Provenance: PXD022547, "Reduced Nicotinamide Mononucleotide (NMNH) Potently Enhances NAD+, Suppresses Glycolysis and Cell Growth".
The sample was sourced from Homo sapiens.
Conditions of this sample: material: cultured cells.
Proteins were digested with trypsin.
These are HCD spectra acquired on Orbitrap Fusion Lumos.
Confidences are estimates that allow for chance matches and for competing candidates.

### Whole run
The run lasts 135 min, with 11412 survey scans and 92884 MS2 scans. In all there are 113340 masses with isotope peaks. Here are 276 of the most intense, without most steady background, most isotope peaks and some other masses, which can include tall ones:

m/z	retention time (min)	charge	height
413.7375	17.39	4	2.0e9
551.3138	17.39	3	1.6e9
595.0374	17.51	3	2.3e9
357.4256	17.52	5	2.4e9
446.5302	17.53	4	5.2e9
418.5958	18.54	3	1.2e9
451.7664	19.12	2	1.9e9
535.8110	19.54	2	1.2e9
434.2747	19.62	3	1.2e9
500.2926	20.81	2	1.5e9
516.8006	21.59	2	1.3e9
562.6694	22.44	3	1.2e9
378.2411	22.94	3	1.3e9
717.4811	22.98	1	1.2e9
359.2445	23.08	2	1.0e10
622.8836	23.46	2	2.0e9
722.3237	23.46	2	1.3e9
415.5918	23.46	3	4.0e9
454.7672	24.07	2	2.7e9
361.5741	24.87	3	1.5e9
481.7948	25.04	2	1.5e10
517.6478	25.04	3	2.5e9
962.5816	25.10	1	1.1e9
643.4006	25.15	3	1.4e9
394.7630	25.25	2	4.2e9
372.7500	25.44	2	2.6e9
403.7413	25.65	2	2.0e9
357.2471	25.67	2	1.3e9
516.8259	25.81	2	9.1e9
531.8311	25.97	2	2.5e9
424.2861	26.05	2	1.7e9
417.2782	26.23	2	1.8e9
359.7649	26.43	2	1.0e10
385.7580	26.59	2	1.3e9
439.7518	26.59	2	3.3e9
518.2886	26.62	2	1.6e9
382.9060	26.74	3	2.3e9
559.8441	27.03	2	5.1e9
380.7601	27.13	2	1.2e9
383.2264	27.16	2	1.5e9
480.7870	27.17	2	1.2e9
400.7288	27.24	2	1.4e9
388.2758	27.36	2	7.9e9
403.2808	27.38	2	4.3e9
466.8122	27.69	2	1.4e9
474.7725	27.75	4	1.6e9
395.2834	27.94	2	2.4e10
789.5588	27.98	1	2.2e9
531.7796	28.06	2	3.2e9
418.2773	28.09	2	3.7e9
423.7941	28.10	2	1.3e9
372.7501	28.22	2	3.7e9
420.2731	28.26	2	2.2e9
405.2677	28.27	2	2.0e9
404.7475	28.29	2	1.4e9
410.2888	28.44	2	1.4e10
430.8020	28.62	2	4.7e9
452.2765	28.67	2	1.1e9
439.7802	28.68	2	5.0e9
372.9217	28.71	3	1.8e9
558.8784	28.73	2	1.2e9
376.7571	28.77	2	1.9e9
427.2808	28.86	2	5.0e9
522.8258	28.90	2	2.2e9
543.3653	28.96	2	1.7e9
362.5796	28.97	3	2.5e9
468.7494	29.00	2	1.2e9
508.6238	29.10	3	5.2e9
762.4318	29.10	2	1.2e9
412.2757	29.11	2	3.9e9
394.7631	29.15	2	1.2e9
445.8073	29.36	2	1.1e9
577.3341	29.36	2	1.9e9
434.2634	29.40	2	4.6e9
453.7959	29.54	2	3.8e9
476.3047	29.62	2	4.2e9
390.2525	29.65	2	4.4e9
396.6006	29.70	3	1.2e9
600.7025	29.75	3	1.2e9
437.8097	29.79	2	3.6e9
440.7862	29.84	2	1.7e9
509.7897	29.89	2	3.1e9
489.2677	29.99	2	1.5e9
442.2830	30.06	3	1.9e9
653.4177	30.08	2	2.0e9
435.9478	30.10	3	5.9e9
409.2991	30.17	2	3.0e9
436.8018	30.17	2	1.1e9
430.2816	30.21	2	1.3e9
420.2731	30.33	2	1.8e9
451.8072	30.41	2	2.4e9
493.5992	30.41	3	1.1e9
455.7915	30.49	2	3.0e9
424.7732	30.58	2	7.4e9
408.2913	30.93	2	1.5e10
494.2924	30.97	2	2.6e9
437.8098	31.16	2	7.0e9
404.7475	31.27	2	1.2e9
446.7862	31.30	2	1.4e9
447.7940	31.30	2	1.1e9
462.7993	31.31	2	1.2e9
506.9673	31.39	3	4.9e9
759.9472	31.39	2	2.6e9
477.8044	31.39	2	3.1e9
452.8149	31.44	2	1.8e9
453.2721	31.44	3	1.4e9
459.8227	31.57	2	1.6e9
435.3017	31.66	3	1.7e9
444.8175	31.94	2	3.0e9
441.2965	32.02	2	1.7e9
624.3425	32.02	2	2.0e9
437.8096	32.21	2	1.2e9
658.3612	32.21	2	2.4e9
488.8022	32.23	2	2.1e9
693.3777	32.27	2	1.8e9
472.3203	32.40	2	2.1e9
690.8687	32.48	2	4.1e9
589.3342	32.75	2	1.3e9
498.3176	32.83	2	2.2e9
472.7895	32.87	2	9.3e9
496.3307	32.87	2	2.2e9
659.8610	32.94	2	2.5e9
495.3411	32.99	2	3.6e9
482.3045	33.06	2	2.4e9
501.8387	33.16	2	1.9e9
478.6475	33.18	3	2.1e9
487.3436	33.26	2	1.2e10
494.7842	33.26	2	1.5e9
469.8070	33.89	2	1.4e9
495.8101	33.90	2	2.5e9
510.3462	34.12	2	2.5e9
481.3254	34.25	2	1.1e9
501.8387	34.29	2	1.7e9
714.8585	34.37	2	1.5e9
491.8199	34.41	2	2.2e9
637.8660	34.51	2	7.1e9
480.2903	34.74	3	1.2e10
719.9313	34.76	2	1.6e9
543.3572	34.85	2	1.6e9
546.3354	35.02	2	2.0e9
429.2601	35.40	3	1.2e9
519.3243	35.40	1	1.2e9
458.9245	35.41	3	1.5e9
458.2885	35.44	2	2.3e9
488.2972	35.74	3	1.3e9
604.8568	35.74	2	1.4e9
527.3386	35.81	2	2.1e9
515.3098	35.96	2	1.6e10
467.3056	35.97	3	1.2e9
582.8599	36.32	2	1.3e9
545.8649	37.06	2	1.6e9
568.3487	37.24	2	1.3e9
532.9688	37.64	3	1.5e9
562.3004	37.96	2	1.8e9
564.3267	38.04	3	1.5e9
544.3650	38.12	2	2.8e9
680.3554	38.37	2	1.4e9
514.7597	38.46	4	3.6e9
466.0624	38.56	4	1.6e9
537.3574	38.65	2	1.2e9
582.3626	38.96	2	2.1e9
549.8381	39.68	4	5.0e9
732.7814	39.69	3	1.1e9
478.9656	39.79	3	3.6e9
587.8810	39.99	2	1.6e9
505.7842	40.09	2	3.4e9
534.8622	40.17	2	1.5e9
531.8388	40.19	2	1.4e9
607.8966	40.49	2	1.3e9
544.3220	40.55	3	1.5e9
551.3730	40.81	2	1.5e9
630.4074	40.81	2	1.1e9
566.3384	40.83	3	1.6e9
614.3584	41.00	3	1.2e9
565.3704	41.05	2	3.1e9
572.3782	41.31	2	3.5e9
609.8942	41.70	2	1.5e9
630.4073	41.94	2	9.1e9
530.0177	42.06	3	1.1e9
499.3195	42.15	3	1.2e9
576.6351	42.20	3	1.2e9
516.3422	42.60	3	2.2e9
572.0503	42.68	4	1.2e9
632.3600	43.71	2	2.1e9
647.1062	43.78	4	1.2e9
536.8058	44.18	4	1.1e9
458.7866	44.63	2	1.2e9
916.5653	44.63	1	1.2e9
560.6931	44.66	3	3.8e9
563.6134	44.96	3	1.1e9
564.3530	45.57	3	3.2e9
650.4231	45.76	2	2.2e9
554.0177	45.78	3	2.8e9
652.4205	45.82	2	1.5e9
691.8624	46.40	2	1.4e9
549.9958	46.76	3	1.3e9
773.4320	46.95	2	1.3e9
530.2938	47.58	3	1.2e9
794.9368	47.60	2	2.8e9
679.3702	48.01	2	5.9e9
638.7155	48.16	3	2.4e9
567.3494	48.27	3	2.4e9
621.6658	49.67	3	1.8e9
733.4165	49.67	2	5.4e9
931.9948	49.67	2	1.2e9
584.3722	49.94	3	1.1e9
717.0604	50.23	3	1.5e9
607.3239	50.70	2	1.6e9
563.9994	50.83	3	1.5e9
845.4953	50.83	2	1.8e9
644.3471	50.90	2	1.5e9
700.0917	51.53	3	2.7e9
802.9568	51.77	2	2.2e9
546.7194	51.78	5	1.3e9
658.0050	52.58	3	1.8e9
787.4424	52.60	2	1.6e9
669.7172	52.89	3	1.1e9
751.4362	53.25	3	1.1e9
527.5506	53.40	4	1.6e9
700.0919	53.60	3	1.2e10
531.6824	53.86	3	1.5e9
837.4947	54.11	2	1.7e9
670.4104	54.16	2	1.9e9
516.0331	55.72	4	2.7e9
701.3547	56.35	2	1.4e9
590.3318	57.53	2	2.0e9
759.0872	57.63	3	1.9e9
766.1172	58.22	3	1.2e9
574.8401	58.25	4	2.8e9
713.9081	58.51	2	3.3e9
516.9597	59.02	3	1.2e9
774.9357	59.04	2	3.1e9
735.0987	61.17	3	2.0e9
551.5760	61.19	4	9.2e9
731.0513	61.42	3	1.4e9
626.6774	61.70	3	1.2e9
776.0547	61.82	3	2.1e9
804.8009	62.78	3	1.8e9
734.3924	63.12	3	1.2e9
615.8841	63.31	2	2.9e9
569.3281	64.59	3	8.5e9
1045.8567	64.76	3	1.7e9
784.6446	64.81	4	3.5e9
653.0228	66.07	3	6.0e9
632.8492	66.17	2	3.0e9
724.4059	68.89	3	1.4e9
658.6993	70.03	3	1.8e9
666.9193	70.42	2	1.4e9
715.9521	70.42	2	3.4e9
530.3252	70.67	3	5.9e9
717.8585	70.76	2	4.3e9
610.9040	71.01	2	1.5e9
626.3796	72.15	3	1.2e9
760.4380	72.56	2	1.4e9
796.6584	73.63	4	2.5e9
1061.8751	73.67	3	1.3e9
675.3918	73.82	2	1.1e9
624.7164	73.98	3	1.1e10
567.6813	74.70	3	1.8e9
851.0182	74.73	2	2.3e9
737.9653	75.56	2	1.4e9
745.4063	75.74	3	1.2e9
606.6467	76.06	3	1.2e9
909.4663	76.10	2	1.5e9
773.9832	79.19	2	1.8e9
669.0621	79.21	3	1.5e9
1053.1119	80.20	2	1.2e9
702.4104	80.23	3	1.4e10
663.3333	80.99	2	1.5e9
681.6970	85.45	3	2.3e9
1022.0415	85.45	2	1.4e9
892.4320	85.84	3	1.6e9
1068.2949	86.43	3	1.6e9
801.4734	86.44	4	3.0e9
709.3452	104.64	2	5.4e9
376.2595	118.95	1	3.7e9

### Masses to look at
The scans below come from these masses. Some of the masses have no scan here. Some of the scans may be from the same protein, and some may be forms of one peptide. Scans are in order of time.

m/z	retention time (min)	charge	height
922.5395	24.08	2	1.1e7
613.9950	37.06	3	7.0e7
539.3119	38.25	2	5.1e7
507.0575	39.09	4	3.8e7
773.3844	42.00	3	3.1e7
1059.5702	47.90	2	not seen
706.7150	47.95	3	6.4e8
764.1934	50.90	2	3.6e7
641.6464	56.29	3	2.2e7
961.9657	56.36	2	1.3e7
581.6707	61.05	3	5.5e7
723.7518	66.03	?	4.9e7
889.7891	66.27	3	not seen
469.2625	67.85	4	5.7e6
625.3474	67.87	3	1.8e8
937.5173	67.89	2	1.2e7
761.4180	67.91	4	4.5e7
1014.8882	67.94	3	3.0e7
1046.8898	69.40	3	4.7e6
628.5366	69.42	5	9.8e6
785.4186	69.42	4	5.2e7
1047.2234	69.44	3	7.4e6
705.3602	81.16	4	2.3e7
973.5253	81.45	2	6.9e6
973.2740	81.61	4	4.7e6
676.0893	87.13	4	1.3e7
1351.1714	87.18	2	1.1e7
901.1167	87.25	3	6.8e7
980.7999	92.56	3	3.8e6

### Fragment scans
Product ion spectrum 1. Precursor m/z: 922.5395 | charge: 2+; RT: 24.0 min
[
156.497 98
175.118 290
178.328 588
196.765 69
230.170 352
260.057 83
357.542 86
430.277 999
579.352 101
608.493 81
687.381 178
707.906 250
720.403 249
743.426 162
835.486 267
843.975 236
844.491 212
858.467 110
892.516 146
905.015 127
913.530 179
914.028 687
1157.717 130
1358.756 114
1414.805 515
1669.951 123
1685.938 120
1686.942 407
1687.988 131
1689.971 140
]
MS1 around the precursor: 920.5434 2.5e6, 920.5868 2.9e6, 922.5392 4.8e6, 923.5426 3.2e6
Peptide call: [TMT6plex]-KQGK[TMT6plex]QEAADAALR
Probability correct: 0.40
Close rivals: K[TMT6plex]QGK[TMT6plex]QEAADAALR 0.25
From: Double-stranded RNA-specific adenosine deaminase (ADAR, P55265), if the peptide is right
Matched peaks (first sequence):
- y1+, 175.118
- y4+, 430.277
- y7+, 687.381
- y11+, 1358.756
- b6+, 1157.717
- b6++, 579.352
- b9+, 1414.805
- b9++, 707.906
- b10++, 743.426
- b12+, 1669.951
- b12++, 835.486
- parent-H2O++, 913.530
- parent-NH3++, 914.028
- tag ion, 230.170

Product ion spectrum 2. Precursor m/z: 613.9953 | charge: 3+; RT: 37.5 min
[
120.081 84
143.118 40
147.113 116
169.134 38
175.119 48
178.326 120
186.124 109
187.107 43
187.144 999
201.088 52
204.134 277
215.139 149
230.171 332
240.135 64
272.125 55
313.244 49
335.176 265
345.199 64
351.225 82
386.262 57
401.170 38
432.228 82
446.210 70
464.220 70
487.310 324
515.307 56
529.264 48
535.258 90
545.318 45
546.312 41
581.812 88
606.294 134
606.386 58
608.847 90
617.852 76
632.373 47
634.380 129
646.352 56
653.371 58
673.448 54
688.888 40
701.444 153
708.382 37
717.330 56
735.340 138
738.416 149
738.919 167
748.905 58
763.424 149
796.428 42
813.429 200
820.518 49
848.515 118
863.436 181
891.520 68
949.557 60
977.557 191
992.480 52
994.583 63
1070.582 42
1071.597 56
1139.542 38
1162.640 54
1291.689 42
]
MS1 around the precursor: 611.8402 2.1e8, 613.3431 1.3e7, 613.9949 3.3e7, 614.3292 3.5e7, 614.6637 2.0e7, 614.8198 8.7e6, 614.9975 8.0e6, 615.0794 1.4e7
Peptide call: unassigned

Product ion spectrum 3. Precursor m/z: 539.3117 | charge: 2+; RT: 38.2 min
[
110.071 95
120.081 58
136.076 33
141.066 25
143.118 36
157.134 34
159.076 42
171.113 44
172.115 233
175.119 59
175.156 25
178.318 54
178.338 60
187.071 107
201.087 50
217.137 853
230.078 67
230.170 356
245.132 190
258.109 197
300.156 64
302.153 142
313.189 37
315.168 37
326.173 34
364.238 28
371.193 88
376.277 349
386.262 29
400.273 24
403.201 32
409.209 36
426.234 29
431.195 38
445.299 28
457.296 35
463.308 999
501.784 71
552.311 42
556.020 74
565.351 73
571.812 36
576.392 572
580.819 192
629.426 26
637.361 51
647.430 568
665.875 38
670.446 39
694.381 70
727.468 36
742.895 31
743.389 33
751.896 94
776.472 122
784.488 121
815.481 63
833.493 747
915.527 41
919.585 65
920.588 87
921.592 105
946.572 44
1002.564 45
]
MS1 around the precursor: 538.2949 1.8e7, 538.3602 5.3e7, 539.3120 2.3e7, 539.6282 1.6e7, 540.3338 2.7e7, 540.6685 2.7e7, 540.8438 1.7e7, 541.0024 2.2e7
Peptide call: MLGEALSK[TMT6plex]
Probability correct: 0.99
From: Prohibitin-2 (PHB2, Q99623)
Matched peaks:
- y1+, 376.277
- y2+, 463.308
- y3+, 576.392
- y4+, 647.430
- y5+, 776.472
- y6+, 833.493
- y7+, 946.572
- b2+, 245.132
- b3+, 302.153
- b4+, 431.195
- y2-H2O+, 445.299
- y6-H2O+, 815.481
- a2+, 217.137
- a4+, 403.201
- int. LG-CO, 143.118
- int. GE-CO, 159.076
- int. LG, 171.113
- int. GE, 187.071
- int. EA, 201.087
- int. GEA, 258.109
- int. LGE, 300.156
- int. LGEA, 371.193
- tag ion, 230.170

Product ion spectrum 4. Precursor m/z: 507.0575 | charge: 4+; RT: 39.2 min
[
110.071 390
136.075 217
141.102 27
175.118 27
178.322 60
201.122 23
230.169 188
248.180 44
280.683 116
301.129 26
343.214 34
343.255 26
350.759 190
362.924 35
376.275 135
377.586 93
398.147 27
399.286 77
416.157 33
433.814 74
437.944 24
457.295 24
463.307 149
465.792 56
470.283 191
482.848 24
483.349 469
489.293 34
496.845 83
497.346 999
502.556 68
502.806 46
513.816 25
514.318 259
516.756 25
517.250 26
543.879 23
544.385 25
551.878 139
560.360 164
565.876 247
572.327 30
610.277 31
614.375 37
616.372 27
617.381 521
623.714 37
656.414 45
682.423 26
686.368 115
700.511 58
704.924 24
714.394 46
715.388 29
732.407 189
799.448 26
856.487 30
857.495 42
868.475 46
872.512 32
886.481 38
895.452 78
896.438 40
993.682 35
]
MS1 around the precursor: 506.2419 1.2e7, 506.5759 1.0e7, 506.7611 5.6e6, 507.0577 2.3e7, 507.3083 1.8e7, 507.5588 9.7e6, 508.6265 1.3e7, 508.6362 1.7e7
Peptide call: [TMT6plex]-LK[TMT6plex]PPVHYN[Deamidated]GPSK[TMT6plex]
Probability correct: 0.99
From: Double-stranded RNA-specific adenosine deaminase (ADAR, P55265)
Matched peaks:
- y1+, 376.275
- y2+, 463.307
- y3+, 560.360
- y3++, 280.683
- y4+, 617.381
- y5+, 732.407
- b1+, 343.255
- b2+, 700.511
- b2++, 350.759
- b3++, 399.286
- b5+, 993.682
- b5++, 497.346
- b6++, 565.876
- b6+++, 377.586
- b8++, 704.924
- b8+++, 470.283
- b9+++, 489.293
- y5-H2O+, 714.394
- y5-NH3+, 715.388
- parent-H2O++++, 502.556
- parent-NH3++++, 502.806
- int. HY, 301.129
- int. HYN[Deamidated], 416.157
- H immonium, 110.071
- Y immonium, 136.075
- tag ion, 230.169

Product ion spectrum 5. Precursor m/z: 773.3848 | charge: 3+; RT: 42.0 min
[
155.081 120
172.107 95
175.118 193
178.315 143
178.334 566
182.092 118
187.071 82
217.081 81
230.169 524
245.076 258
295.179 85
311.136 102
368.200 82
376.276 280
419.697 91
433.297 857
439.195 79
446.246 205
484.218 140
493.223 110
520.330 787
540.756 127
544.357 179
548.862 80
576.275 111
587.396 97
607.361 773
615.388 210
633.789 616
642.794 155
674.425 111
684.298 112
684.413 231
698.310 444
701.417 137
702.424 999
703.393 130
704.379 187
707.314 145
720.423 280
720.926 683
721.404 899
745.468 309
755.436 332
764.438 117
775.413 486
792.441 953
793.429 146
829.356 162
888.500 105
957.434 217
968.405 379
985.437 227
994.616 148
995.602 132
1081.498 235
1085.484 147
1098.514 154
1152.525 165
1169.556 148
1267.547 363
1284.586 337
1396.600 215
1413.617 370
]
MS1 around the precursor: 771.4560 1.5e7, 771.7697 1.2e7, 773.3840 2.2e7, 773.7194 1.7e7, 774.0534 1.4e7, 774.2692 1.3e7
Peptide call: QAQQERDELADEIANSSGK[TMT6plex]
Probability correct: 0.99
From: Myosin-9 (MYH9, P35579)
Matched peaks:
- y1+, 376.276
- y2+, 433.297
- y3+, 520.330
- y4+, 607.361
- y5+, 721.404
- y6+, 792.441
- b8+, 985.437
- b8++, 493.223
- b9+, 1098.514
- b10+, 1169.556
- b11+, 1284.586
- b11++, 642.794
- b12+, 1413.617
- b12++, 707.314
- y4-H2O++, 295.179
- y5-H2O+, 703.393
- y5-NH3+, 704.379
- y6-NH3+, 775.413
- y7-NH3+, 888.500
- b2-H2O+, 182.092
- b3-NH3+, 311.136
- b4-NH3+, 439.195
- b7-H2O++, 419.697
- b8-NH3+, 968.405
- b8-H2O++, 484.218
- b9-NH3+, 1081.498
- b9-H2O++, 540.756
- b10-NH3+, 1152.525
- b10-H2O++, 576.275
- b11-NH3+, 1267.547
- b11-H2O++, 633.789
- b12-NH3+, 1396.600
- b12-H2O++, 698.310
- a2+, 172.107
- a8+, 957.434
- int. AD, 187.071
- int. DE-CO, 217.081
- int. DE, 245.076
- tag ion, 230.169

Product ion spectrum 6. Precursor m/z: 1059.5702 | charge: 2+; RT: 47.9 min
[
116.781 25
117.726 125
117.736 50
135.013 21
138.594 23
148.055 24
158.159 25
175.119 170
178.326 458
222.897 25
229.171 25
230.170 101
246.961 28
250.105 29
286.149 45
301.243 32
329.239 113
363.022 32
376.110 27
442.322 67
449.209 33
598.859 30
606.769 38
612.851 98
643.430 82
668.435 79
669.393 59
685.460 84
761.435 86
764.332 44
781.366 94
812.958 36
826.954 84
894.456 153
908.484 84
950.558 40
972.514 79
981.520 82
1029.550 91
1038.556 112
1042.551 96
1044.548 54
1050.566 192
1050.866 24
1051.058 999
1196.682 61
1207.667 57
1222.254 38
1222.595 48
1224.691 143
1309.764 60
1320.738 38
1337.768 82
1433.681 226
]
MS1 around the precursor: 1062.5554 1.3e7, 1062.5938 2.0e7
Peptide call: [TMT6plex]-VLSRPNAQELPSMYQR
Probability correct: 0.99
From: Prohibitin-2 (PHB2, Q99623)
Matched peaks:
- y1+, 175.119
- y6+, 781.366
- y7+, 894.456
- y10+, 1222.595
- y12+, 1433.681
- b1+, 329.239
- b2+, 442.322
- b4+, 685.460
- b9+, 1224.691
- b9++, 612.851
- b10+, 1337.768
- b10++, 669.393
- b12++, 761.435
- b13++, 826.954
- b14++, 908.484
- b15++, 972.514
- y2-NH3+, 286.149
- y3-NH3+, 449.209
- y6-NH3+, 764.332
- b4-NH3+, 668.435
- b7-NH3+, 950.558
- b9-NH3+, 1207.667
- b10-NH3+, 1320.738
- a1+, 301.243
- parent-H2O++, 1050.566
- parent-NH3++, 1051.058
- tag ion, 230.170

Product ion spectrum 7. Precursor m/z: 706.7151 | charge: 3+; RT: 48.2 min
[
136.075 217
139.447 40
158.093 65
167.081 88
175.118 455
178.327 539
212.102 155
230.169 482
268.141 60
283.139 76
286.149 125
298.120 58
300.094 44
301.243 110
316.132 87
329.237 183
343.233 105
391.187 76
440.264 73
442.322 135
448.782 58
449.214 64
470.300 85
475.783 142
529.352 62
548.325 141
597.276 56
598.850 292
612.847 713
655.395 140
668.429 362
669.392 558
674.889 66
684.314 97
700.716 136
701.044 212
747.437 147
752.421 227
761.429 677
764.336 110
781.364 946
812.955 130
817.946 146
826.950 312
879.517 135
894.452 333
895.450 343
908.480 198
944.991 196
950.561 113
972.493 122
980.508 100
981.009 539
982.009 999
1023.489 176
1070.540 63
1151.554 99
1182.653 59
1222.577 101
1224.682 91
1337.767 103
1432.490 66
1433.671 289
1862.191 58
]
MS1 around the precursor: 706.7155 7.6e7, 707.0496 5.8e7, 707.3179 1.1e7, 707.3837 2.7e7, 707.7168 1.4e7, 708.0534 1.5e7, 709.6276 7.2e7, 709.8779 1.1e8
The same neutral mass as scan 6, in a different charge state and at about the same time. Recurring here: scan 6's b12++, b13++, b14++, y1+, y6+, y7+, y10+ and y12+.
Peptide call: [TMT6plex]-VLSRPNAQELPSMYQR
Probability correct: 0.99
From: Prohibitin-2 (PHB2, Q99623)
Matched peaks:
- y1+, 175.118
- y4+, 597.276
- y5+, 684.314
- y6+, 781.364
- y6++, 391.187
- y7+, 894.452
- y8+, 1023.489
- y9+, 1151.554
- y10+, 1222.577
- y12+, 1433.671
- y15++, 895.450
- b1+, 329.237
- b2+, 442.322
- b3+, 529.352
- b4++, 343.233
- b6++, 448.782
- b8++, 548.325
- b9+, 1224.682
- b9++, 612.847
- b10+, 1337.767
- b10++, 669.392
- b12++, 761.429
- b13++, 826.950
- b14++, 908.480
- y1-NH3+, 158.093
- y2-NH3+, 286.149
- y3-NH3+, 449.214
- y6-NH3+, 764.336
- b4-NH3+, 668.429
- b6-NH3+, 879.517
- b6-NH3++, 440.264
- b7-NH3+, 950.561
- b7-NH3++, 475.783
- b12-H2O++, 752.421
- b13-H2O++, 817.946
- a1+, 301.243
- parent-H2O+++, 700.716
- parent-NH3+++, 701.044
- int. PN, 212.102
- int. PNA, 283.139
- int. PSM-H2O, 298.120
- int. PSM, 316.132
- Y immonium, 136.075
- tag ion, 230.169

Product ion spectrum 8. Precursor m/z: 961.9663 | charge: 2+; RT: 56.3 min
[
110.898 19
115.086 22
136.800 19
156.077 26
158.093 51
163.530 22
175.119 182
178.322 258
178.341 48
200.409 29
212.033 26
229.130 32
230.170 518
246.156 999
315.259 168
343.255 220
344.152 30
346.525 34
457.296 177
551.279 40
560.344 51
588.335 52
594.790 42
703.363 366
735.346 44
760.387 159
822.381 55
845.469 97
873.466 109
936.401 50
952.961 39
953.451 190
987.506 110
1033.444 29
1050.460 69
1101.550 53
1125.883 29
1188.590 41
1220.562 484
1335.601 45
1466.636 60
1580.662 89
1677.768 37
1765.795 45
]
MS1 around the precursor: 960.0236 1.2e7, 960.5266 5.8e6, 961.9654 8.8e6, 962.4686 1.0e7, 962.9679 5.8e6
Peptide call: [TMT6plex]-INMN[Deamidated]GINNSSGMVDAR
Probability correct: 0.99
From: Ubiquitin-conjugating enzyme E2 variant 2 (UBE2V2, Q15819)
Matched peaks:
- y1+, 175.119
- y2+, 246.156
- y7+, 735.346
- y8+, 822.381
- y10+, 1050.460
- y12+, 1220.562
- y13+, 1335.601
- y14+, 1466.636
- y15+, 1580.662
- b1+, 343.255
- b2+, 457.296
- b3+, 588.335
- b4+, 703.363
- b5+, 760.387
- b6+, 873.466
- b7+, 987.506
- b8+, 1101.550
- b9+, 1188.590
- b14+, 1677.768
- y1-NH3+, 158.093
- y2-NH3+, 229.130
- y3-NH3+, 344.152
- y10-NH3+, 1033.444
- a1+, 315.259
- a3+, 560.344
- a6+, 845.469
- parent-H2O++, 952.961
- parent-NH3++, 953.451
- tag ion, 230.170

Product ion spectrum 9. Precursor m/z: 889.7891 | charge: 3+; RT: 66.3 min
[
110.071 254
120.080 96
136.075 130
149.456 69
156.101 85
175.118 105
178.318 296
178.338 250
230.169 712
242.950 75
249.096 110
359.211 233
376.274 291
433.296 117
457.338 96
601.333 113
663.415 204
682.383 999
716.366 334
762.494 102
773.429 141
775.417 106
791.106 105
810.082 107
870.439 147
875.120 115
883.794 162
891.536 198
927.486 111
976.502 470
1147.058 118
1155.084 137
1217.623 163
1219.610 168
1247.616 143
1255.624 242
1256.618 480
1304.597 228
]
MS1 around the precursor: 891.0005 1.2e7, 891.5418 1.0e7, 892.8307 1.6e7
Peptide call: [TMT6plex]-ELEDATETADAMNREVSSLK[TMT6plex]
Probability correct: 0.90
From: Myosin-9 (MYH9, P35579)
Matched peaks:
- y1+, 376.274
- y4+, 663.415
- y5+, 762.494
- y6+, 891.536
- y10++, 682.383
- y12++, 775.417
- y16++, 976.502
- y19++, 1155.084
- b1+, 359.211
- b3+, 601.333
- b4+, 716.366
- b10+, 1304.597
- b6-H2O+, 870.439
- parent-H2O+++, 883.794
- tag ion, 230.169

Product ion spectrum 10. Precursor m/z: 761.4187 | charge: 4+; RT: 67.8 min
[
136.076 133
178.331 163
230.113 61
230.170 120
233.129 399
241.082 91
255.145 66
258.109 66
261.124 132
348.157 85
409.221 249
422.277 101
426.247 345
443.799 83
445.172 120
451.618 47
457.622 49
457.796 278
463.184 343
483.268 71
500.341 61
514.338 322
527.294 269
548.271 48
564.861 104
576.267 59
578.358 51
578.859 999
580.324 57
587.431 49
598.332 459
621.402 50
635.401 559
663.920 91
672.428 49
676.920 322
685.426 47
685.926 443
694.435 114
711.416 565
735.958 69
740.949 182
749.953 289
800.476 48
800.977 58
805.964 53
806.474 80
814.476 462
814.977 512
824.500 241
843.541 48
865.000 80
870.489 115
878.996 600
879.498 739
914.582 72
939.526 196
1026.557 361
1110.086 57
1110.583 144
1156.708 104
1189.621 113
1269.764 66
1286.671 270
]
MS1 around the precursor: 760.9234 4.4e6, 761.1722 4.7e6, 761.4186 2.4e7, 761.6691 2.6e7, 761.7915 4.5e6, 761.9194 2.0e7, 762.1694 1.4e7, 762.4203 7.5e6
Peptide call: [TMT6plex]-K[TMT6plex]QQAIELTQEEPYSDIIATPGPR
Probability correct: 0.99
From: Double-strand-break repair protein rad21 homolog (RAD21, O60216)
Matched peaks:
- y4+, 426.247
- y5+, 527.294
- y6+, 598.332
- y7+, 711.416
- y8+, 824.500
- y9+, 939.526
- y10+, 1026.557
- y11+, 1189.621
- y12+, 1286.671
- b1+, 587.431
- b3+, 843.541
- b3++, 422.277
- b4+, 914.582
- b4++, 457.796
- b5++, 514.338
- b6+, 1156.708
- b6++, 578.859
- b7++, 635.401
- b8++, 685.926
- b9++, 749.953
- b10++, 814.476
- b11++, 878.996
- b15++, 1110.086
- y2-NH3+, 255.145
- y4-NH3+, 409.221
- y6-H2O+, 580.324
- b8-H2O++, 676.920
- b9-H2O++, 740.949
- b10-NH3++, 805.964
- b11-NH3++, 870.489
- int. TQ, 230.113
- int. PY-CO, 233.129
- int. QE, 258.109
- int. PY, 261.124
- int. PYS, 348.157
- int. PYSD, 463.184
- int. PYSDI, 576.267
- Y immonium, 136.076
- tag ion, 230.170
- b10++ isotope, 814.977
- b11++ isotope, 879.498
- b15++ isotope, 1110.583

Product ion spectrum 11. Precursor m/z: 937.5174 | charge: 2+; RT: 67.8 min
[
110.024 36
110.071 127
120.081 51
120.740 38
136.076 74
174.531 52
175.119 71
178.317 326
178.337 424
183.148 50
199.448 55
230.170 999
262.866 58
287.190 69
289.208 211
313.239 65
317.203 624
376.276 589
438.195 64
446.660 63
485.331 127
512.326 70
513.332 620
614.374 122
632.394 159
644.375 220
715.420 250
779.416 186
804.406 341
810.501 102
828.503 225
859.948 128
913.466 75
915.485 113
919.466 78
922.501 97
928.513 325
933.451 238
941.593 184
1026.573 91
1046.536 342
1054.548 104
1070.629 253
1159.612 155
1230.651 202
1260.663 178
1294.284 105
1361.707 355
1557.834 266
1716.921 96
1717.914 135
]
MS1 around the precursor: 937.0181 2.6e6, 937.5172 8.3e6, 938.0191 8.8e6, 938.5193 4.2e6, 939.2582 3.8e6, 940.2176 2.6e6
Peptide call: [TMT6plex]-SPVTTLLEC[Carbamidomethyl]MHK[TMT6plex]
Probability correct: 0.99
From: Double-stranded RNA-specific adenosine deaminase (ADAR, P55265)
Matched peaks:
- y1+, 376.276
- y3+, 644.375
- y4+, 804.406
- y5+, 933.451
- y6+, 1046.536
- y7+, 1159.612
- y8+, 1260.663
- y11+, 1557.834
- y11++, 779.416
- b1+, 317.203
- b4+, 614.374
- b5+, 715.420
- b6+, 828.503
- b7+, 941.593
- b8+, 1070.629
- b9+, 1230.651
- b10+, 1361.707
- b6-H2O+, 810.501
- a1+, 289.208
- a3+, 485.331
- parent-H2O++, 928.513
- H immonium, 110.071
- tag ion, 230.170

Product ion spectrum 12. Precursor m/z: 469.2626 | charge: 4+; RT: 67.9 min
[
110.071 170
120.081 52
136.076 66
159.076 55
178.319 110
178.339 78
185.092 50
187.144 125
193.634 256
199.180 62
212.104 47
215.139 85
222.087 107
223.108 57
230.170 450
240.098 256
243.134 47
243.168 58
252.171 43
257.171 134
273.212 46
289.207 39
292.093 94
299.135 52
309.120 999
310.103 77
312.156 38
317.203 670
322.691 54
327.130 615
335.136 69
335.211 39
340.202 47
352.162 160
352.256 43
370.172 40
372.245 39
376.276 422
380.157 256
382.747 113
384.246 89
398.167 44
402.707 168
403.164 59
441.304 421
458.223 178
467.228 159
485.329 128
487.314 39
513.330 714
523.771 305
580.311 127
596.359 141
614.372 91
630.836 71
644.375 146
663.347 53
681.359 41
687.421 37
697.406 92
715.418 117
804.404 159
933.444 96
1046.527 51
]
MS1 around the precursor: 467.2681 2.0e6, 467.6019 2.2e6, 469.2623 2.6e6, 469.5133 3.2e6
The same neutral mass as scan 11, in a different charge state and at about the same time. Recurring here: that scan's b1+, b4+, b5+, y1+, y3+, y4+, y5+ and y6+.
Peptide call: [TMT6plex]-SPVTTLLEC[Carbamidomethyl]MHK[TMT6plex]
Probability correct: 0.99
From: Double-stranded RNA-specific adenosine deaminase (ADAR, P55265)
Matched peaks:
- y1+, 376.276
- y2++, 257.171
- y3+, 644.375
- y3++, 322.691
- y4+, 804.404
- y4++, 402.707
- y5+, 933.444
- y5++, 467.228
- y6+, 1046.527
- y6++, 523.771
- y7++, 580.311
- y8++, 630.836
- y9++, 681.359
- b1+, 317.203
- b4+, 614.372
- b5+, 715.418
- y5-H2O++, 458.223
- b4-H2O+, 596.359
- b5-H2O+, 697.406
- a1+, 289.207
- a3+, 485.329
- a5+, 687.421
- int. TL-CO, 187.144
- int. TL, 215.139
- int. LE, 243.134
- int. LEC[Carbamidomethyl], 403.164
- H immonium, 110.071
- tag ion, 230.170

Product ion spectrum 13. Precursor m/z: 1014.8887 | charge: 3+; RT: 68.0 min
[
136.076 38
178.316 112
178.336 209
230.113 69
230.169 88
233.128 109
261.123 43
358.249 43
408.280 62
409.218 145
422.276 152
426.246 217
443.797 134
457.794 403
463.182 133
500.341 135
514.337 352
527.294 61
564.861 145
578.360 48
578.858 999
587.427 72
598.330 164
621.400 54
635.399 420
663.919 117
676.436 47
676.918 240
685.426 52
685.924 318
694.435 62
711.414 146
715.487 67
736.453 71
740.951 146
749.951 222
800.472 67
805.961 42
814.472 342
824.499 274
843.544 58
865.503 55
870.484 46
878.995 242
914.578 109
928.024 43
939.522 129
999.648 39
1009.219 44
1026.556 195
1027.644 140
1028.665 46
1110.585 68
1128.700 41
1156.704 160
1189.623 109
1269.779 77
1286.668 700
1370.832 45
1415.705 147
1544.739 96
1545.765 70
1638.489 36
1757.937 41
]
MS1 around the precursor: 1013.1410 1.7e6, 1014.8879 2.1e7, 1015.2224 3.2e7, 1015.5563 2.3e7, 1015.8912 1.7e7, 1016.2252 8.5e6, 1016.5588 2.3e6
Same neutral mass as scan 10, at another charge and at about the same time. Shared peaks include that scan's y5+, y6+, y7+, y8+, y9+, y10+, y11+ and y12+.
Peptide call: [TMT6plex]-K[TMT6plex]QQAIELTQEEPYSDIIATPGPR
Probability correct: 0.99
From: Double-strand-break repair protein rad21 homolog (RAD21, O60216)
Matched peaks:
- y4+, 426.246
- y5+, 527.294
- y6+, 598.330
- y7+, 711.414
- y8+, 824.499
- y9+, 939.522
- y10+, 1026.556
- y11+, 1189.623
- y12+, 1286.668
- y13+, 1415.705
- b1+, 587.427
- b2+, 715.487
- b2++, 358.249
- b3+, 843.544
- b3++, 422.276
- b4+, 914.578
- b4++, 457.794
- b5++, 514.337
- b6+, 1156.704
- b6++, 578.858
- b7+, 1269.779
- b7++, 635.399
- b8+, 1370.832
- b8++, 685.924
- b9++, 749.951
- b10++, 814.472
- b11++, 878.995
- y4-NH3+, 409.218
- b8-H2O++, 676.918
- b9-H2O++, 740.951
- b10-NH3++, 805.961
- b11-NH3++, 870.484
- parent-NH3+++, 1009.219
- int. TQ, 230.113
- int. PY-CO, 233.128
- int. PY, 261.123
- int. PYSD, 463.182
- Y immonium, 136.076
- tag ion, 230.169

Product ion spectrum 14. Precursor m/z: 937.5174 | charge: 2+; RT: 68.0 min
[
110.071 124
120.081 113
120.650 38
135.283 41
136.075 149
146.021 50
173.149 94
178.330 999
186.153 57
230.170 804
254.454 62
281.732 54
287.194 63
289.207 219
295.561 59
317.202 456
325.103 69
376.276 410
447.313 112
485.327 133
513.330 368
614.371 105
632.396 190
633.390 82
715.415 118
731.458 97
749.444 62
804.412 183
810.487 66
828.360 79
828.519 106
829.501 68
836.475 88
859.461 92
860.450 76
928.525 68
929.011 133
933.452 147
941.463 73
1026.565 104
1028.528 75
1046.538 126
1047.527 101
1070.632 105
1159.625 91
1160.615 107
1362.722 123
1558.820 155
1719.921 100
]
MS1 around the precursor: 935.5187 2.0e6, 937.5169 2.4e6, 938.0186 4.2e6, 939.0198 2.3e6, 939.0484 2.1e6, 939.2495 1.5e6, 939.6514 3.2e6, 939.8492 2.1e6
The same precursor as scan 11 and at about the same time. Shared peaks include that scan's b5+, b6+, b8+, y1+, y4+, y5+, y6+ and y7+.
Peptide call: [TMT6plex]-SPVTTLLEC[Carbamidomethyl]MHK[TMT6plex]
Probability correct: 0.99
From: Double-stranded RNA-specific adenosine deaminase (ADAR, P55265)
Matched peaks:
- y1+, 376.276
- y4+, 804.412
- y5+, 933.452
- y6+, 1046.538
- y7+, 1159.625
- b1+, 317.202
- b3+, 513.330
- b4+, 614.371
- b5+, 715.415
- b6+, 828.519
- b8+, 1070.632
- y6-H2O+, 1028.528
- b6-H2O+, 810.487
- a1+, 289.207
- a3+, 485.327
- parent-H2O++, 928.525
- parent-NH3++, 929.011
- H immonium, 110.071
- tag ion, 230.170

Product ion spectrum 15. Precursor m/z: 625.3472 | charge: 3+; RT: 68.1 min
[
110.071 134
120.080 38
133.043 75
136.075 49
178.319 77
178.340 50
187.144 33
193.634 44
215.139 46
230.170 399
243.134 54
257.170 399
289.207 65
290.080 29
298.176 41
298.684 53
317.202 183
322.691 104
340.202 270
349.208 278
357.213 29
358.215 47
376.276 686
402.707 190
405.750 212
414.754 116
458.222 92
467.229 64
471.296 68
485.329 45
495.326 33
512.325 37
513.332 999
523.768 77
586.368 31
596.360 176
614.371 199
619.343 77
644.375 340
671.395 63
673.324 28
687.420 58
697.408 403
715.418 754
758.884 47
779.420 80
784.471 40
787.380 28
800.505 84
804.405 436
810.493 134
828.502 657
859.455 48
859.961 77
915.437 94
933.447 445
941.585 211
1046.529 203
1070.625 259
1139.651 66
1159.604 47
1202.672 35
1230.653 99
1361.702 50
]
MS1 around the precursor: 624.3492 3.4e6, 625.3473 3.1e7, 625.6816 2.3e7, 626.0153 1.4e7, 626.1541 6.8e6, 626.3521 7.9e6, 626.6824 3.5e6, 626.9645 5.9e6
The same neutral mass as scan 11, in a different charge state and at about the same time. The peaks in common include scan 11's b9+, b10+, y1+, y3+, y4+, y5+, y6+ and y11++.
Peptide call: [TMT6plex]-SPVTTLLEC[Carbamidomethyl]MHK[TMT6plex]
Probability correct: 0.99
From: Double-stranded RNA-specific adenosine deaminase (ADAR, P55265)
Matched peaks:
- y1+, 376.276
- y2++, 257.170
- y3+, 644.375
- y3++, 322.691
- y4+, 804.405
- y4++, 402.707
- y5+, 933.447
- y5++, 467.229
- y6+, 1046.529
- y6++, 523.768
- y11++, 779.420
- b1+, 317.202
- b4+, 614.371
- b5+, 715.418
- b6+, 828.502
- b7+, 941.585
- b8+, 1070.625
- b9+, 1230.653
- b10+, 1361.702
- y2-H2O+, 495.326
- y4-NH3+, 787.380
- y5-H2O+, 915.437
- y5-H2O++, 458.222
- b4-H2O+, 596.360
- b5-H2O+, 697.408
- b6-H2O+, 810.493
- a1+, 289.207
- a3+, 485.329
- a5+, 687.420
- a6+, 800.505
- a9+, 1202.672
- parent-H2O+++, 619.343
- int. TL-CO, 187.144
- int. TL, 215.139
- int. LE, 243.134
- int. EC[Carbamidomethyl], 290.080
- int. PVT, 298.176
- H immonium, 110.071
- C(cam) immonium, 133.043
- tag ion, 230.170

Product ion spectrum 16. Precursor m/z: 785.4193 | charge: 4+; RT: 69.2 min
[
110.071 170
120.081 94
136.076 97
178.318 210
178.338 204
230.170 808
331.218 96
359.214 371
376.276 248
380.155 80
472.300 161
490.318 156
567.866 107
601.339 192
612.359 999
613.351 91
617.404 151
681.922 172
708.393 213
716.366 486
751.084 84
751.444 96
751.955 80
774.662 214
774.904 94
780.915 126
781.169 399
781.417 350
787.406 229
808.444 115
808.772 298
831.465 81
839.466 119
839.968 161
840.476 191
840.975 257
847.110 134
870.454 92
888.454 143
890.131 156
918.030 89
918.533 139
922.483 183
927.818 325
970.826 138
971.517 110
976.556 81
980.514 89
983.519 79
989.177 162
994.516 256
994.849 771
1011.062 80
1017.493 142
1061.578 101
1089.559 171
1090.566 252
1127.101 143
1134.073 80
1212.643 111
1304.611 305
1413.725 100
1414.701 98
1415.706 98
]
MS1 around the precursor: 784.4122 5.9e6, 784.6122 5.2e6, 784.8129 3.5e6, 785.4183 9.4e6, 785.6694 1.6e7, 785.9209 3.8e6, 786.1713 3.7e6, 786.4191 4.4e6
Against scan 9, this peptide measures about 471.30 Da heavier. Shared peaks include scan 9's b1+, b3+, b4+, b10+ and y1+. Moved by the same mass, divided by the ion's charge: scan 9's y10++ to 918.030 (y12++ here), y12++ to 1011.062 (y14++ here).
Peptide call: [TMT6plex]-ELEDATETADAMNREVSSLK[TMT6plex]NK[TMT6plex]
Probability correct: 0.99
From: Myosin-9 (MYH9, P35579)
Matched peaks:
- y1+, 376.276
- y2+, 490.318
- y6++, 567.866
- y7++, 617.404
- y8++, 681.922
- y12++, 918.030
- y12+++, 612.359
- y14++, 1011.062
- y15++, 1061.578
- y16+++, 751.084
- y18+++, 808.444
- b1+, 359.214
- b2+, 472.300
- b3+, 601.339
- b4+, 716.366
- b5+, 787.406
- b6+, 888.454
- b7+, 1017.493
- b10+, 1304.611
- b6-H2O+, 870.454
- a1+, 331.218
- parent-H2O++++, 780.915
- parent-NH3++++, 781.169
- tag ion, 230.170
- parent-NH3++++ isotope, 781.417
- y18+++ isotope, 808.772
- y12++ isotope, 918.533

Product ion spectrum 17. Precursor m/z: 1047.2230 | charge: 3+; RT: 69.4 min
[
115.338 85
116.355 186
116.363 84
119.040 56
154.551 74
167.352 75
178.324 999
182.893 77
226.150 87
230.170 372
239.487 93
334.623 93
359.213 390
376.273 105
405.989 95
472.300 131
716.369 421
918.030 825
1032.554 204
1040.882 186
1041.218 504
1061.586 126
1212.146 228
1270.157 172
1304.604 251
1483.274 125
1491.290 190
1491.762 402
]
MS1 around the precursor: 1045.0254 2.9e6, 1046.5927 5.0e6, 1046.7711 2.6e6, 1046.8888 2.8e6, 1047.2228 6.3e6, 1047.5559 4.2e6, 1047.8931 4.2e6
Peptide call: [TMT6plex]-ELEDATETADAMNREVSSLK[TMT6plex]NK[TMT6plex] selected as M+1
Probability correct: 0.90
From: Myosin-9 (MYH9, P35579)
Matched peaks:
- y1+, 376.273
- y12++, 918.030
- y15++, 1061.586
- y18++, 1212.146
- b1+, 359.213
- b2+, 472.300
- b4+, 716.369
- b10+, 1304.604
- parent-H2O+++, 1040.882
- parent-NH3+++, 1041.218
- tag ion, 230.170

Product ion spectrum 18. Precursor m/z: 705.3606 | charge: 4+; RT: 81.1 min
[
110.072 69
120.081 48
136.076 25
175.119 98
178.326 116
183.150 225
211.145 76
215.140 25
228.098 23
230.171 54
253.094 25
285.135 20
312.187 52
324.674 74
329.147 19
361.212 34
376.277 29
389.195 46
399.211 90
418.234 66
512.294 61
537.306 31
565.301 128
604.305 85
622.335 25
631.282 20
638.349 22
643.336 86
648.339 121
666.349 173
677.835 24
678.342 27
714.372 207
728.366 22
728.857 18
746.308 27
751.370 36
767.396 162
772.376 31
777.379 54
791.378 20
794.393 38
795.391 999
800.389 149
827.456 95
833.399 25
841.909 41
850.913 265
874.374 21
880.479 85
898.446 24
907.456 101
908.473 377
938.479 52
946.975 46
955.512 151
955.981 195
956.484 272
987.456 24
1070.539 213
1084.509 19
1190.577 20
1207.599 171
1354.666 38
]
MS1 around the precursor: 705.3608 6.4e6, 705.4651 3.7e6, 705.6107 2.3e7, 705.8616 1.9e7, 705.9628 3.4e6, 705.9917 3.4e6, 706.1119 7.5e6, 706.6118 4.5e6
Peptide call: [TMT6plex]-MGFTELPLTGSTFHDQIAMLSHR
Probability correct: 0.99
From: a variant or close relative of Double-stranded RNA-specific adenosine deaminase (ADAR, P55265)
Matched peaks:
- y1+, 175.119
- y3+, 399.211
- y4+, 512.294
- y5+, 643.336
- y6+, 714.372
- y7+, 827.456
- y8+, 955.512
- y9+, 1070.539
- y10+, 1207.599
- y10++, 604.305
- y11+, 1354.666
- y11++, 677.835
- y12++, 728.366
- y14++, 800.389
- y15++, 850.913
- y16++, 907.456
- y17++, 955.981
- b1+, 361.212
- b2+, 418.234
- b3+, 565.301
- b4+, 666.349
- b5+, 795.391
- b6+, 908.473
- y10-NH3+, 1190.577
- y14-H2O++, 791.378
- y15-H2O++, 841.909
- y16-H2O++, 898.446
- y17-H2O++, 946.975
- b4-H2O+, 648.339
- b5-H2O+, 777.379
- a3+, 537.306
- a4+, 638.349
- a5+, 767.396
- a6+, 880.479
- int. LP-CO, 183.150
- int. LP, 211.145
- int. LT, 215.140
- int. HD, 253.094
- int. FH, 285.135
- H immonium, 110.072
- F immonium, 120.081
- tag ion, 230.171
- y11++ isotope, 678.342
- y17++ isotope, 956.484

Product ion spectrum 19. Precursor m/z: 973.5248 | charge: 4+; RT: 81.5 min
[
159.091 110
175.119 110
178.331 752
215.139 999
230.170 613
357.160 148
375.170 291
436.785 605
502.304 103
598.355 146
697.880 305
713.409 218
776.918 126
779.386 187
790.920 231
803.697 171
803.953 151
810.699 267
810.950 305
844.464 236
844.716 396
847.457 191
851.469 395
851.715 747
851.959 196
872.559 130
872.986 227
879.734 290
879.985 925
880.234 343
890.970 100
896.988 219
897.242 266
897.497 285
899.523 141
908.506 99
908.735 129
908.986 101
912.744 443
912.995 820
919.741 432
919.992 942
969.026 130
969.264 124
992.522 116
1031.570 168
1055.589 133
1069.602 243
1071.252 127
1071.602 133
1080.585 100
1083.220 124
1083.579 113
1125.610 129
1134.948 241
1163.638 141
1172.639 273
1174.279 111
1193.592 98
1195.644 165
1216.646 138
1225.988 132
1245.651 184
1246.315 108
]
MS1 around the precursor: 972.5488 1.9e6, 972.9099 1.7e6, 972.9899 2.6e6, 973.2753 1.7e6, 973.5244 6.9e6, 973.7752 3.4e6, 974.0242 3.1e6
Peptide call: [TMT6plex]-GLK[TMT6plex]DMGYGNWISK[TMT6plex]PQEEK[TMT6plex]NFYLC[Carbamidomethyl]PV selected as M+1
Probability correct: 0.98
From: Double-stranded RNA-specific adenosine deaminase (ADAR, P55265)
Matched peaks:
- y2+, 215.139
- y3+, 375.170
- y13++, 1055.589
- b4+, 872.559
- b4++, 436.785
- b5++, 502.304
- b9++, 697.880
- b10++, 790.920
- b11++, 847.457
- b12++, 890.970
- b13++, 1069.602
- b13+++, 713.409
- b19+++, 1031.570
- b20+++, 1080.585
- b21+++, 1134.948
- b22+++, 1172.639
- b23+++, 1225.988
- y3-H2O+, 357.160
- parent-NH3++++, 969.026
- W immonium, 159.091
- tag ion, 230.170

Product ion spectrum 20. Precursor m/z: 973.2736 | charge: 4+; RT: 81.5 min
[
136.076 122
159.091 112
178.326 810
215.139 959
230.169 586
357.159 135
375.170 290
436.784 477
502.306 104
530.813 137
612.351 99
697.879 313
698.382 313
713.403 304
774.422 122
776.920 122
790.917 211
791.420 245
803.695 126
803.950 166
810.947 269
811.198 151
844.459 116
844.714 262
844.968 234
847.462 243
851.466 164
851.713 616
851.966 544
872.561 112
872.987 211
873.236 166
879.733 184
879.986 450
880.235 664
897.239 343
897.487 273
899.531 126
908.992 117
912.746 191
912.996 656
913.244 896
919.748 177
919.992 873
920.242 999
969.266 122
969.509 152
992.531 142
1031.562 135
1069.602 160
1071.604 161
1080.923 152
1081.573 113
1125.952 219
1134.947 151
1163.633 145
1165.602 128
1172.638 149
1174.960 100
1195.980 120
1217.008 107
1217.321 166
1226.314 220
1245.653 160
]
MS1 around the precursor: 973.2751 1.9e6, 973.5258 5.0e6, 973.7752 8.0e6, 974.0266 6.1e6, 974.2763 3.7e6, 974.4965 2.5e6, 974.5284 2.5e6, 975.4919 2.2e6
Peptide call: [TMT6plex]-GLK[TMT6plex]DMGYGNWISK[TMT6plex]PQEEK[TMT6plex]NFYLC[Carbamidomethyl]PV
Probability correct: 0.99
From: Double-stranded RNA-specific adenosine deaminase (ADAR, P55265)
Matched peaks:
- y2+, 215.139
- y3+, 375.170
- b4+, 872.561
- b4++, 436.784
- b5++, 502.306
- b6++, 530.813
- b7++, 612.351
- b9++, 697.879
- b10++, 790.917
- b11++, 847.462
- b13++, 1069.602
- b13+++, 713.403
- b19+++, 1031.562
- b21+++, 1134.947
- b22+++, 1172.638
- y3-H2O+, 357.159
- Y immonium, 136.076
- W immonium, 159.091
- tag ion, 230.169
- b9++ isotope, 698.382
- b10++ isotope, 791.420

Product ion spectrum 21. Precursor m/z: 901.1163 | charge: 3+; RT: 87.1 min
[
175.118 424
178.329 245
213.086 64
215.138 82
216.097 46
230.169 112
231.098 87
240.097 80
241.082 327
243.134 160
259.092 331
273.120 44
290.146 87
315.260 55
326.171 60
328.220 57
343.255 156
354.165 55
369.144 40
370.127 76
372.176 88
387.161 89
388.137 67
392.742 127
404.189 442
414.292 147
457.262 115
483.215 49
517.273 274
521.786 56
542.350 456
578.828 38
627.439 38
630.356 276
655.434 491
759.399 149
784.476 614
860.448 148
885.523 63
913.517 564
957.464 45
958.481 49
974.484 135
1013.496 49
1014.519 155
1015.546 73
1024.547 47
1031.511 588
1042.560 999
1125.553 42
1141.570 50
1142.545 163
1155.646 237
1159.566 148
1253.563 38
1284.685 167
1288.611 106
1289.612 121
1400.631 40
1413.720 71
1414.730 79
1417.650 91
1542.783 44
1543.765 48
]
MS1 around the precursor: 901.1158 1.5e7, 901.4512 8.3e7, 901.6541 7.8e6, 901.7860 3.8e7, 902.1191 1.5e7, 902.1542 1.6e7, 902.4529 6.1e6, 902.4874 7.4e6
Peptide call: [TMT6plex]-IAQLEEELEEEQGNTELINDR
Probability correct: 0.99
From: Myosin-9 (MYH9, P35579)
Matched peaks:
- y1+, 175.118
- y2+, 290.146
- y3+, 404.189
- y4+, 517.273
- y5+, 630.356
- y6+, 759.399
- y7+, 860.448
- y8+, 974.484
- y9+, 1031.511
- y10+, 1159.566
- y11+, 1288.611
- y12+, 1417.650
- b1+, 343.255
- b2+, 414.292
- b3+, 542.350
- b4+, 655.434
- b5+, 784.476
- b6+, 913.517
- b7+, 1042.560
- b8+, 1155.646
- b9+, 1284.685
- b10+, 1413.720
- b11+, 1542.783
- y2-NH3+, 273.120
- y3-NH3+, 387.161
- y8-NH3+, 957.464
- y9-H2O+, 1013.496
- y10-H2O+, 1141.570
- y10-NH3+, 1142.545
- y12-NH3+, 1400.631
- b7-H2O+, 1024.547
- a1+, 315.260
- a4+, 627.439
- a6+, 885.523
- int. TE-H2O, 213.086
- int. LE-CO, 215.138
- int. NT, 216.097
- int. TE, 231.098
- int. EE-H2O, 241.082
- int. LE, 243.134
- int. EE, 259.092
- int. LEE-H2O, 354.165
- int. EEE-H2O, 370.127
- int. LEE, 372.176
- int. EEE, 388.137
- int. TELI, 457.262
- tag ion, 230.169
- y11+ isotope, 1289.612
- b10+ isotope, 1414.730

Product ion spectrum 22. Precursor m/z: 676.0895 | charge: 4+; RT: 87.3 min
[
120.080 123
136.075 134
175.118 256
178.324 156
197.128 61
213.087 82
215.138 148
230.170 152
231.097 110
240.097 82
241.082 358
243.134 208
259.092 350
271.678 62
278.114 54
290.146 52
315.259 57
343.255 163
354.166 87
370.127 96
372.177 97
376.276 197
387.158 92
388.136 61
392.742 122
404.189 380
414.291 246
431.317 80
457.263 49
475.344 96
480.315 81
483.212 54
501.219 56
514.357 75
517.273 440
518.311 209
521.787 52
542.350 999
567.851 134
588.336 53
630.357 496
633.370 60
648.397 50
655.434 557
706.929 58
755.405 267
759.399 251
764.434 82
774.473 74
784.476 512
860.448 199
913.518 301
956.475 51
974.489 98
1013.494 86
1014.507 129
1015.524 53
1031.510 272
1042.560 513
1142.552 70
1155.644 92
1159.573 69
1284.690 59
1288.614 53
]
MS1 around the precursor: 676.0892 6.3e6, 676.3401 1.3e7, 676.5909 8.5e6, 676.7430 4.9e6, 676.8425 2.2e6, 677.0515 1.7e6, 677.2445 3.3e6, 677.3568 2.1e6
The same neutral mass as scan 21, in a different charge state and at about the same time. Recurring here: scan 21's y4+, y5+, y6+, y7+, y8+, y9+, y10+ and y11+.
Peptide call: [TMT6plex]-IAQLEEELEEEQGNTELINDR
Probability correct: 0.99
From: Myosin-9 (MYH9, P35579)
Matched peaks:
- y1+, 175.118
- y2+, 290.146
- y3+, 404.189
- y4+, 517.273
- y5+, 630.357
- y6+, 759.399
- y7+, 860.448
- y8+, 974.489
- y9+, 1031.510
- y10+, 1159.573
- y11+, 1288.614
- b1+, 343.255
- b2+, 414.291
- b3+, 542.350
- b4+, 655.434
- b5+, 784.476
- b6+, 913.518
- b7+, 1042.560
- b8+, 1155.644
- b9+, 1284.690
- y3-NH3+, 387.158
- y8-H2O+, 956.475
- y9-H2O+, 1013.494
- y10-NH3+, 1142.552
- a1+, 315.259
- a3+, 514.357
- int. TE-H2O, 213.087
- int. LE-CO, 215.138
- int. TE, 231.097
- int. EE-H2O, 241.082
- int. LE, 243.134
- int. EE, 259.092
- int. LEE-H2O, 354.166
- int. EEE-H2O, 370.127
- int. LEE, 372.177
- int. EEE, 388.136
- int. TELI, 457.263
- int. LEEE, 501.219
- tag ion, 230.170

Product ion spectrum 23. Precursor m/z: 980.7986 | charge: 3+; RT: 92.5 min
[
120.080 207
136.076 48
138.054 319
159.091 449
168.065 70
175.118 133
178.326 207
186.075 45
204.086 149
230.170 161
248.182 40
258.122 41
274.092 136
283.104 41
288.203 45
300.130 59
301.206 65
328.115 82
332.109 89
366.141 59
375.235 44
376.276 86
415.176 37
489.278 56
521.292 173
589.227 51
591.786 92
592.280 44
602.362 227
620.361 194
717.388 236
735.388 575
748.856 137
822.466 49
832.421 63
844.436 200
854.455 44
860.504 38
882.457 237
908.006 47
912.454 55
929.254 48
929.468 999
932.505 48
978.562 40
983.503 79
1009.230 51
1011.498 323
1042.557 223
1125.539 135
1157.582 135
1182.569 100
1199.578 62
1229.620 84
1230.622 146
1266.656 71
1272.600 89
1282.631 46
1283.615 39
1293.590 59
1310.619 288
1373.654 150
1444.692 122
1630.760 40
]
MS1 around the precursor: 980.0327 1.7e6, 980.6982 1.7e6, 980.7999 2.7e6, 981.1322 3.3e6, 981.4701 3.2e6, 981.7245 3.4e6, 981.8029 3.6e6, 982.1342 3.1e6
Peptide call: [TMT6plex]-AGYVDFENGQWATDDIPDDLNSIR
Probability correct: 0.99
From: Double-stranded RNA-specific adenosine deaminase (ADAR, P55265)
Matched peaks:
- y1+, 175.118
- y2+, 288.203
- y3+, 375.235
- y4+, 489.278
- y5+, 602.362
- y6+, 717.388
- y7+, 832.421
- y8+, 929.468
- y9+, 1042.557
- y10+, 1157.582
- y11+, 1272.600
- y12+, 1373.654
- y13+, 1444.692
- y14+, 1630.760
- b1+, 301.206
- b3+, 521.292
- b4+, 620.361
- b5+, 735.388
- b6+, 882.457
- b7+, 1011.498
- b8+, 1125.539
- b9+, 1182.569
- b10+, 1310.619
- b10-NH3+, 1293.590
- a6+, 854.455
- a7+, 983.503
- a10+, 1282.631
- int. WA, 258.122
- int. NGQ, 300.130
- int. PDD, 328.115
- int. TDD, 332.109
- F immonium, 120.080
- Y immonium, 136.076
- W immonium, 159.091
- tag ion, 230.170

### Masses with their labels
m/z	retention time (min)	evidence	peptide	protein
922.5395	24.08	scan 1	[TMT6plex]-KQGK[TMT6plex]QEAADAALR (only a guess)	ADAR, if the peptide is right
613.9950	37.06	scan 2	unknown	-
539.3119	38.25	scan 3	MLGEALSK[TMT6plex]	PHB2
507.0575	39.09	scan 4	[TMT6plex]-LK[TMT6plex]PPVHYN[Deamidated]GPSK[TMT6plex]	ADAR
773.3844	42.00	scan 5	QAQQERDELADEIANSSGK[TMT6plex]	MYH9
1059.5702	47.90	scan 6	[TMT6plex]-VLSRPNAQELPSMYQR	PHB2
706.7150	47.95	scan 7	[TMT6plex]-VLSRPNAQELPSMYQR	PHB2
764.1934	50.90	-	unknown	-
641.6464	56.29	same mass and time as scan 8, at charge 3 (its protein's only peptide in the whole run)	[TMT6plex]-INMN[Deamidated]GINNSSGMVDAR	UBE2V2 (rests on one peptide)
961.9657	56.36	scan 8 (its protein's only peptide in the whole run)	[TMT6plex]-INMN[Deamidated]GINNSSGMVDAR	UBE2V2 (rests on one peptide)
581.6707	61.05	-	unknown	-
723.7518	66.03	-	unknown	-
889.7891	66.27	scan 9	[TMT6plex]-ELEDATETADAMNREVSSLK[TMT6plex]	MYH9
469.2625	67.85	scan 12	[TMT6plex]-SPVTTLLEC[Carbamidomethyl]MHK[TMT6plex]	ADAR
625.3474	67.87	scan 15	[TMT6plex]-SPVTTLLEC[Carbamidomethyl]MHK[TMT6plex]	ADAR
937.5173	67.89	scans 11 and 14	[TMT6plex]-SPVTTLLEC[Carbamidomethyl]MHK[TMT6plex]	ADAR
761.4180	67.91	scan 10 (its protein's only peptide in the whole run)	[TMT6plex]-K[TMT6plex]QQAIELTQEEPYSDIIATPGPR	RAD21 (rests on one peptide)
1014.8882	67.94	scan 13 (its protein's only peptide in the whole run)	[TMT6plex]-K[TMT6plex]QQAIELTQEEPYSDIIATPGPR	RAD21 (rests on one peptide)
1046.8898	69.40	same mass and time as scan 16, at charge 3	[TMT6plex]-ELEDATETADAMNREVSSLK[TMT6plex]NK[TMT6plex]	MYH9
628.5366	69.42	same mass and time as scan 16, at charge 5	[TMT6plex]-ELEDATETADAMNREVSSLK[TMT6plex]NK[TMT6plex]	MYH9
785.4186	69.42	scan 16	[TMT6plex]-ELEDATETADAMNREVSSLK[TMT6plex]NK[TMT6plex]	MYH9
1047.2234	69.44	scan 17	[TMT6plex]-ELEDATETADAMNREVSSLK[TMT6plex]NK[TMT6plex] selected as M+1	MYH9
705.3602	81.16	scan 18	[TMT6plex]-MGFTELPLTGSTFHDQIAMLSHR	a variant or close relative of ADAR
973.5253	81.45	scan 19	[TMT6plex]-GLK[TMT6plex]DMGYGNWISK[TMT6plex]PQEEK[TMT6plex]NFYLC[Carbamidomethyl]PV selected as M+1	ADAR
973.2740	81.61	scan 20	[TMT6plex]-GLK[TMT6plex]DMGYGNWISK[TMT6plex]PQEEK[TMT6plex]NFYLC[Carbamidomethyl]PV	ADAR
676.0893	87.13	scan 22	[TMT6plex]-IAQLEEELEEEQGNTELINDR	MYH9
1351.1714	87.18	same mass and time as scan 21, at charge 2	[TMT6plex]-IAQLEEELEEEQGNTELINDR	MYH9
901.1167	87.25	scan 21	[TMT6plex]-IAQLEEELEEEQGNTELINDR	MYH9
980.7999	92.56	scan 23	[TMT6plex]-AGYVDFENGQWATDDIPDDLNSIR	ADAR

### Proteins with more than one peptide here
- Scans 3, 6 and 7: 2 peptides of Prohibitin-2 (PHB2, Q99623). These scans cover residues 108-123 and 237-244 of its 299 residues.
- Scans 4, 11, 12, 14, 15, 18, 19, 20 and 23: 5 peptides of Double-stranded RNA-specific adenosine deaminase (ADAR, P55265) or of its close relatives. Scan 1 may belong here too.
- Scans 5, 9, 16, 17, 21 and 22: 4 peptides of Myosin-9 (MYH9, P35579). These scans cover residues 1698-1716, 1731-1751 and 1899-1920 of its 1960 residues.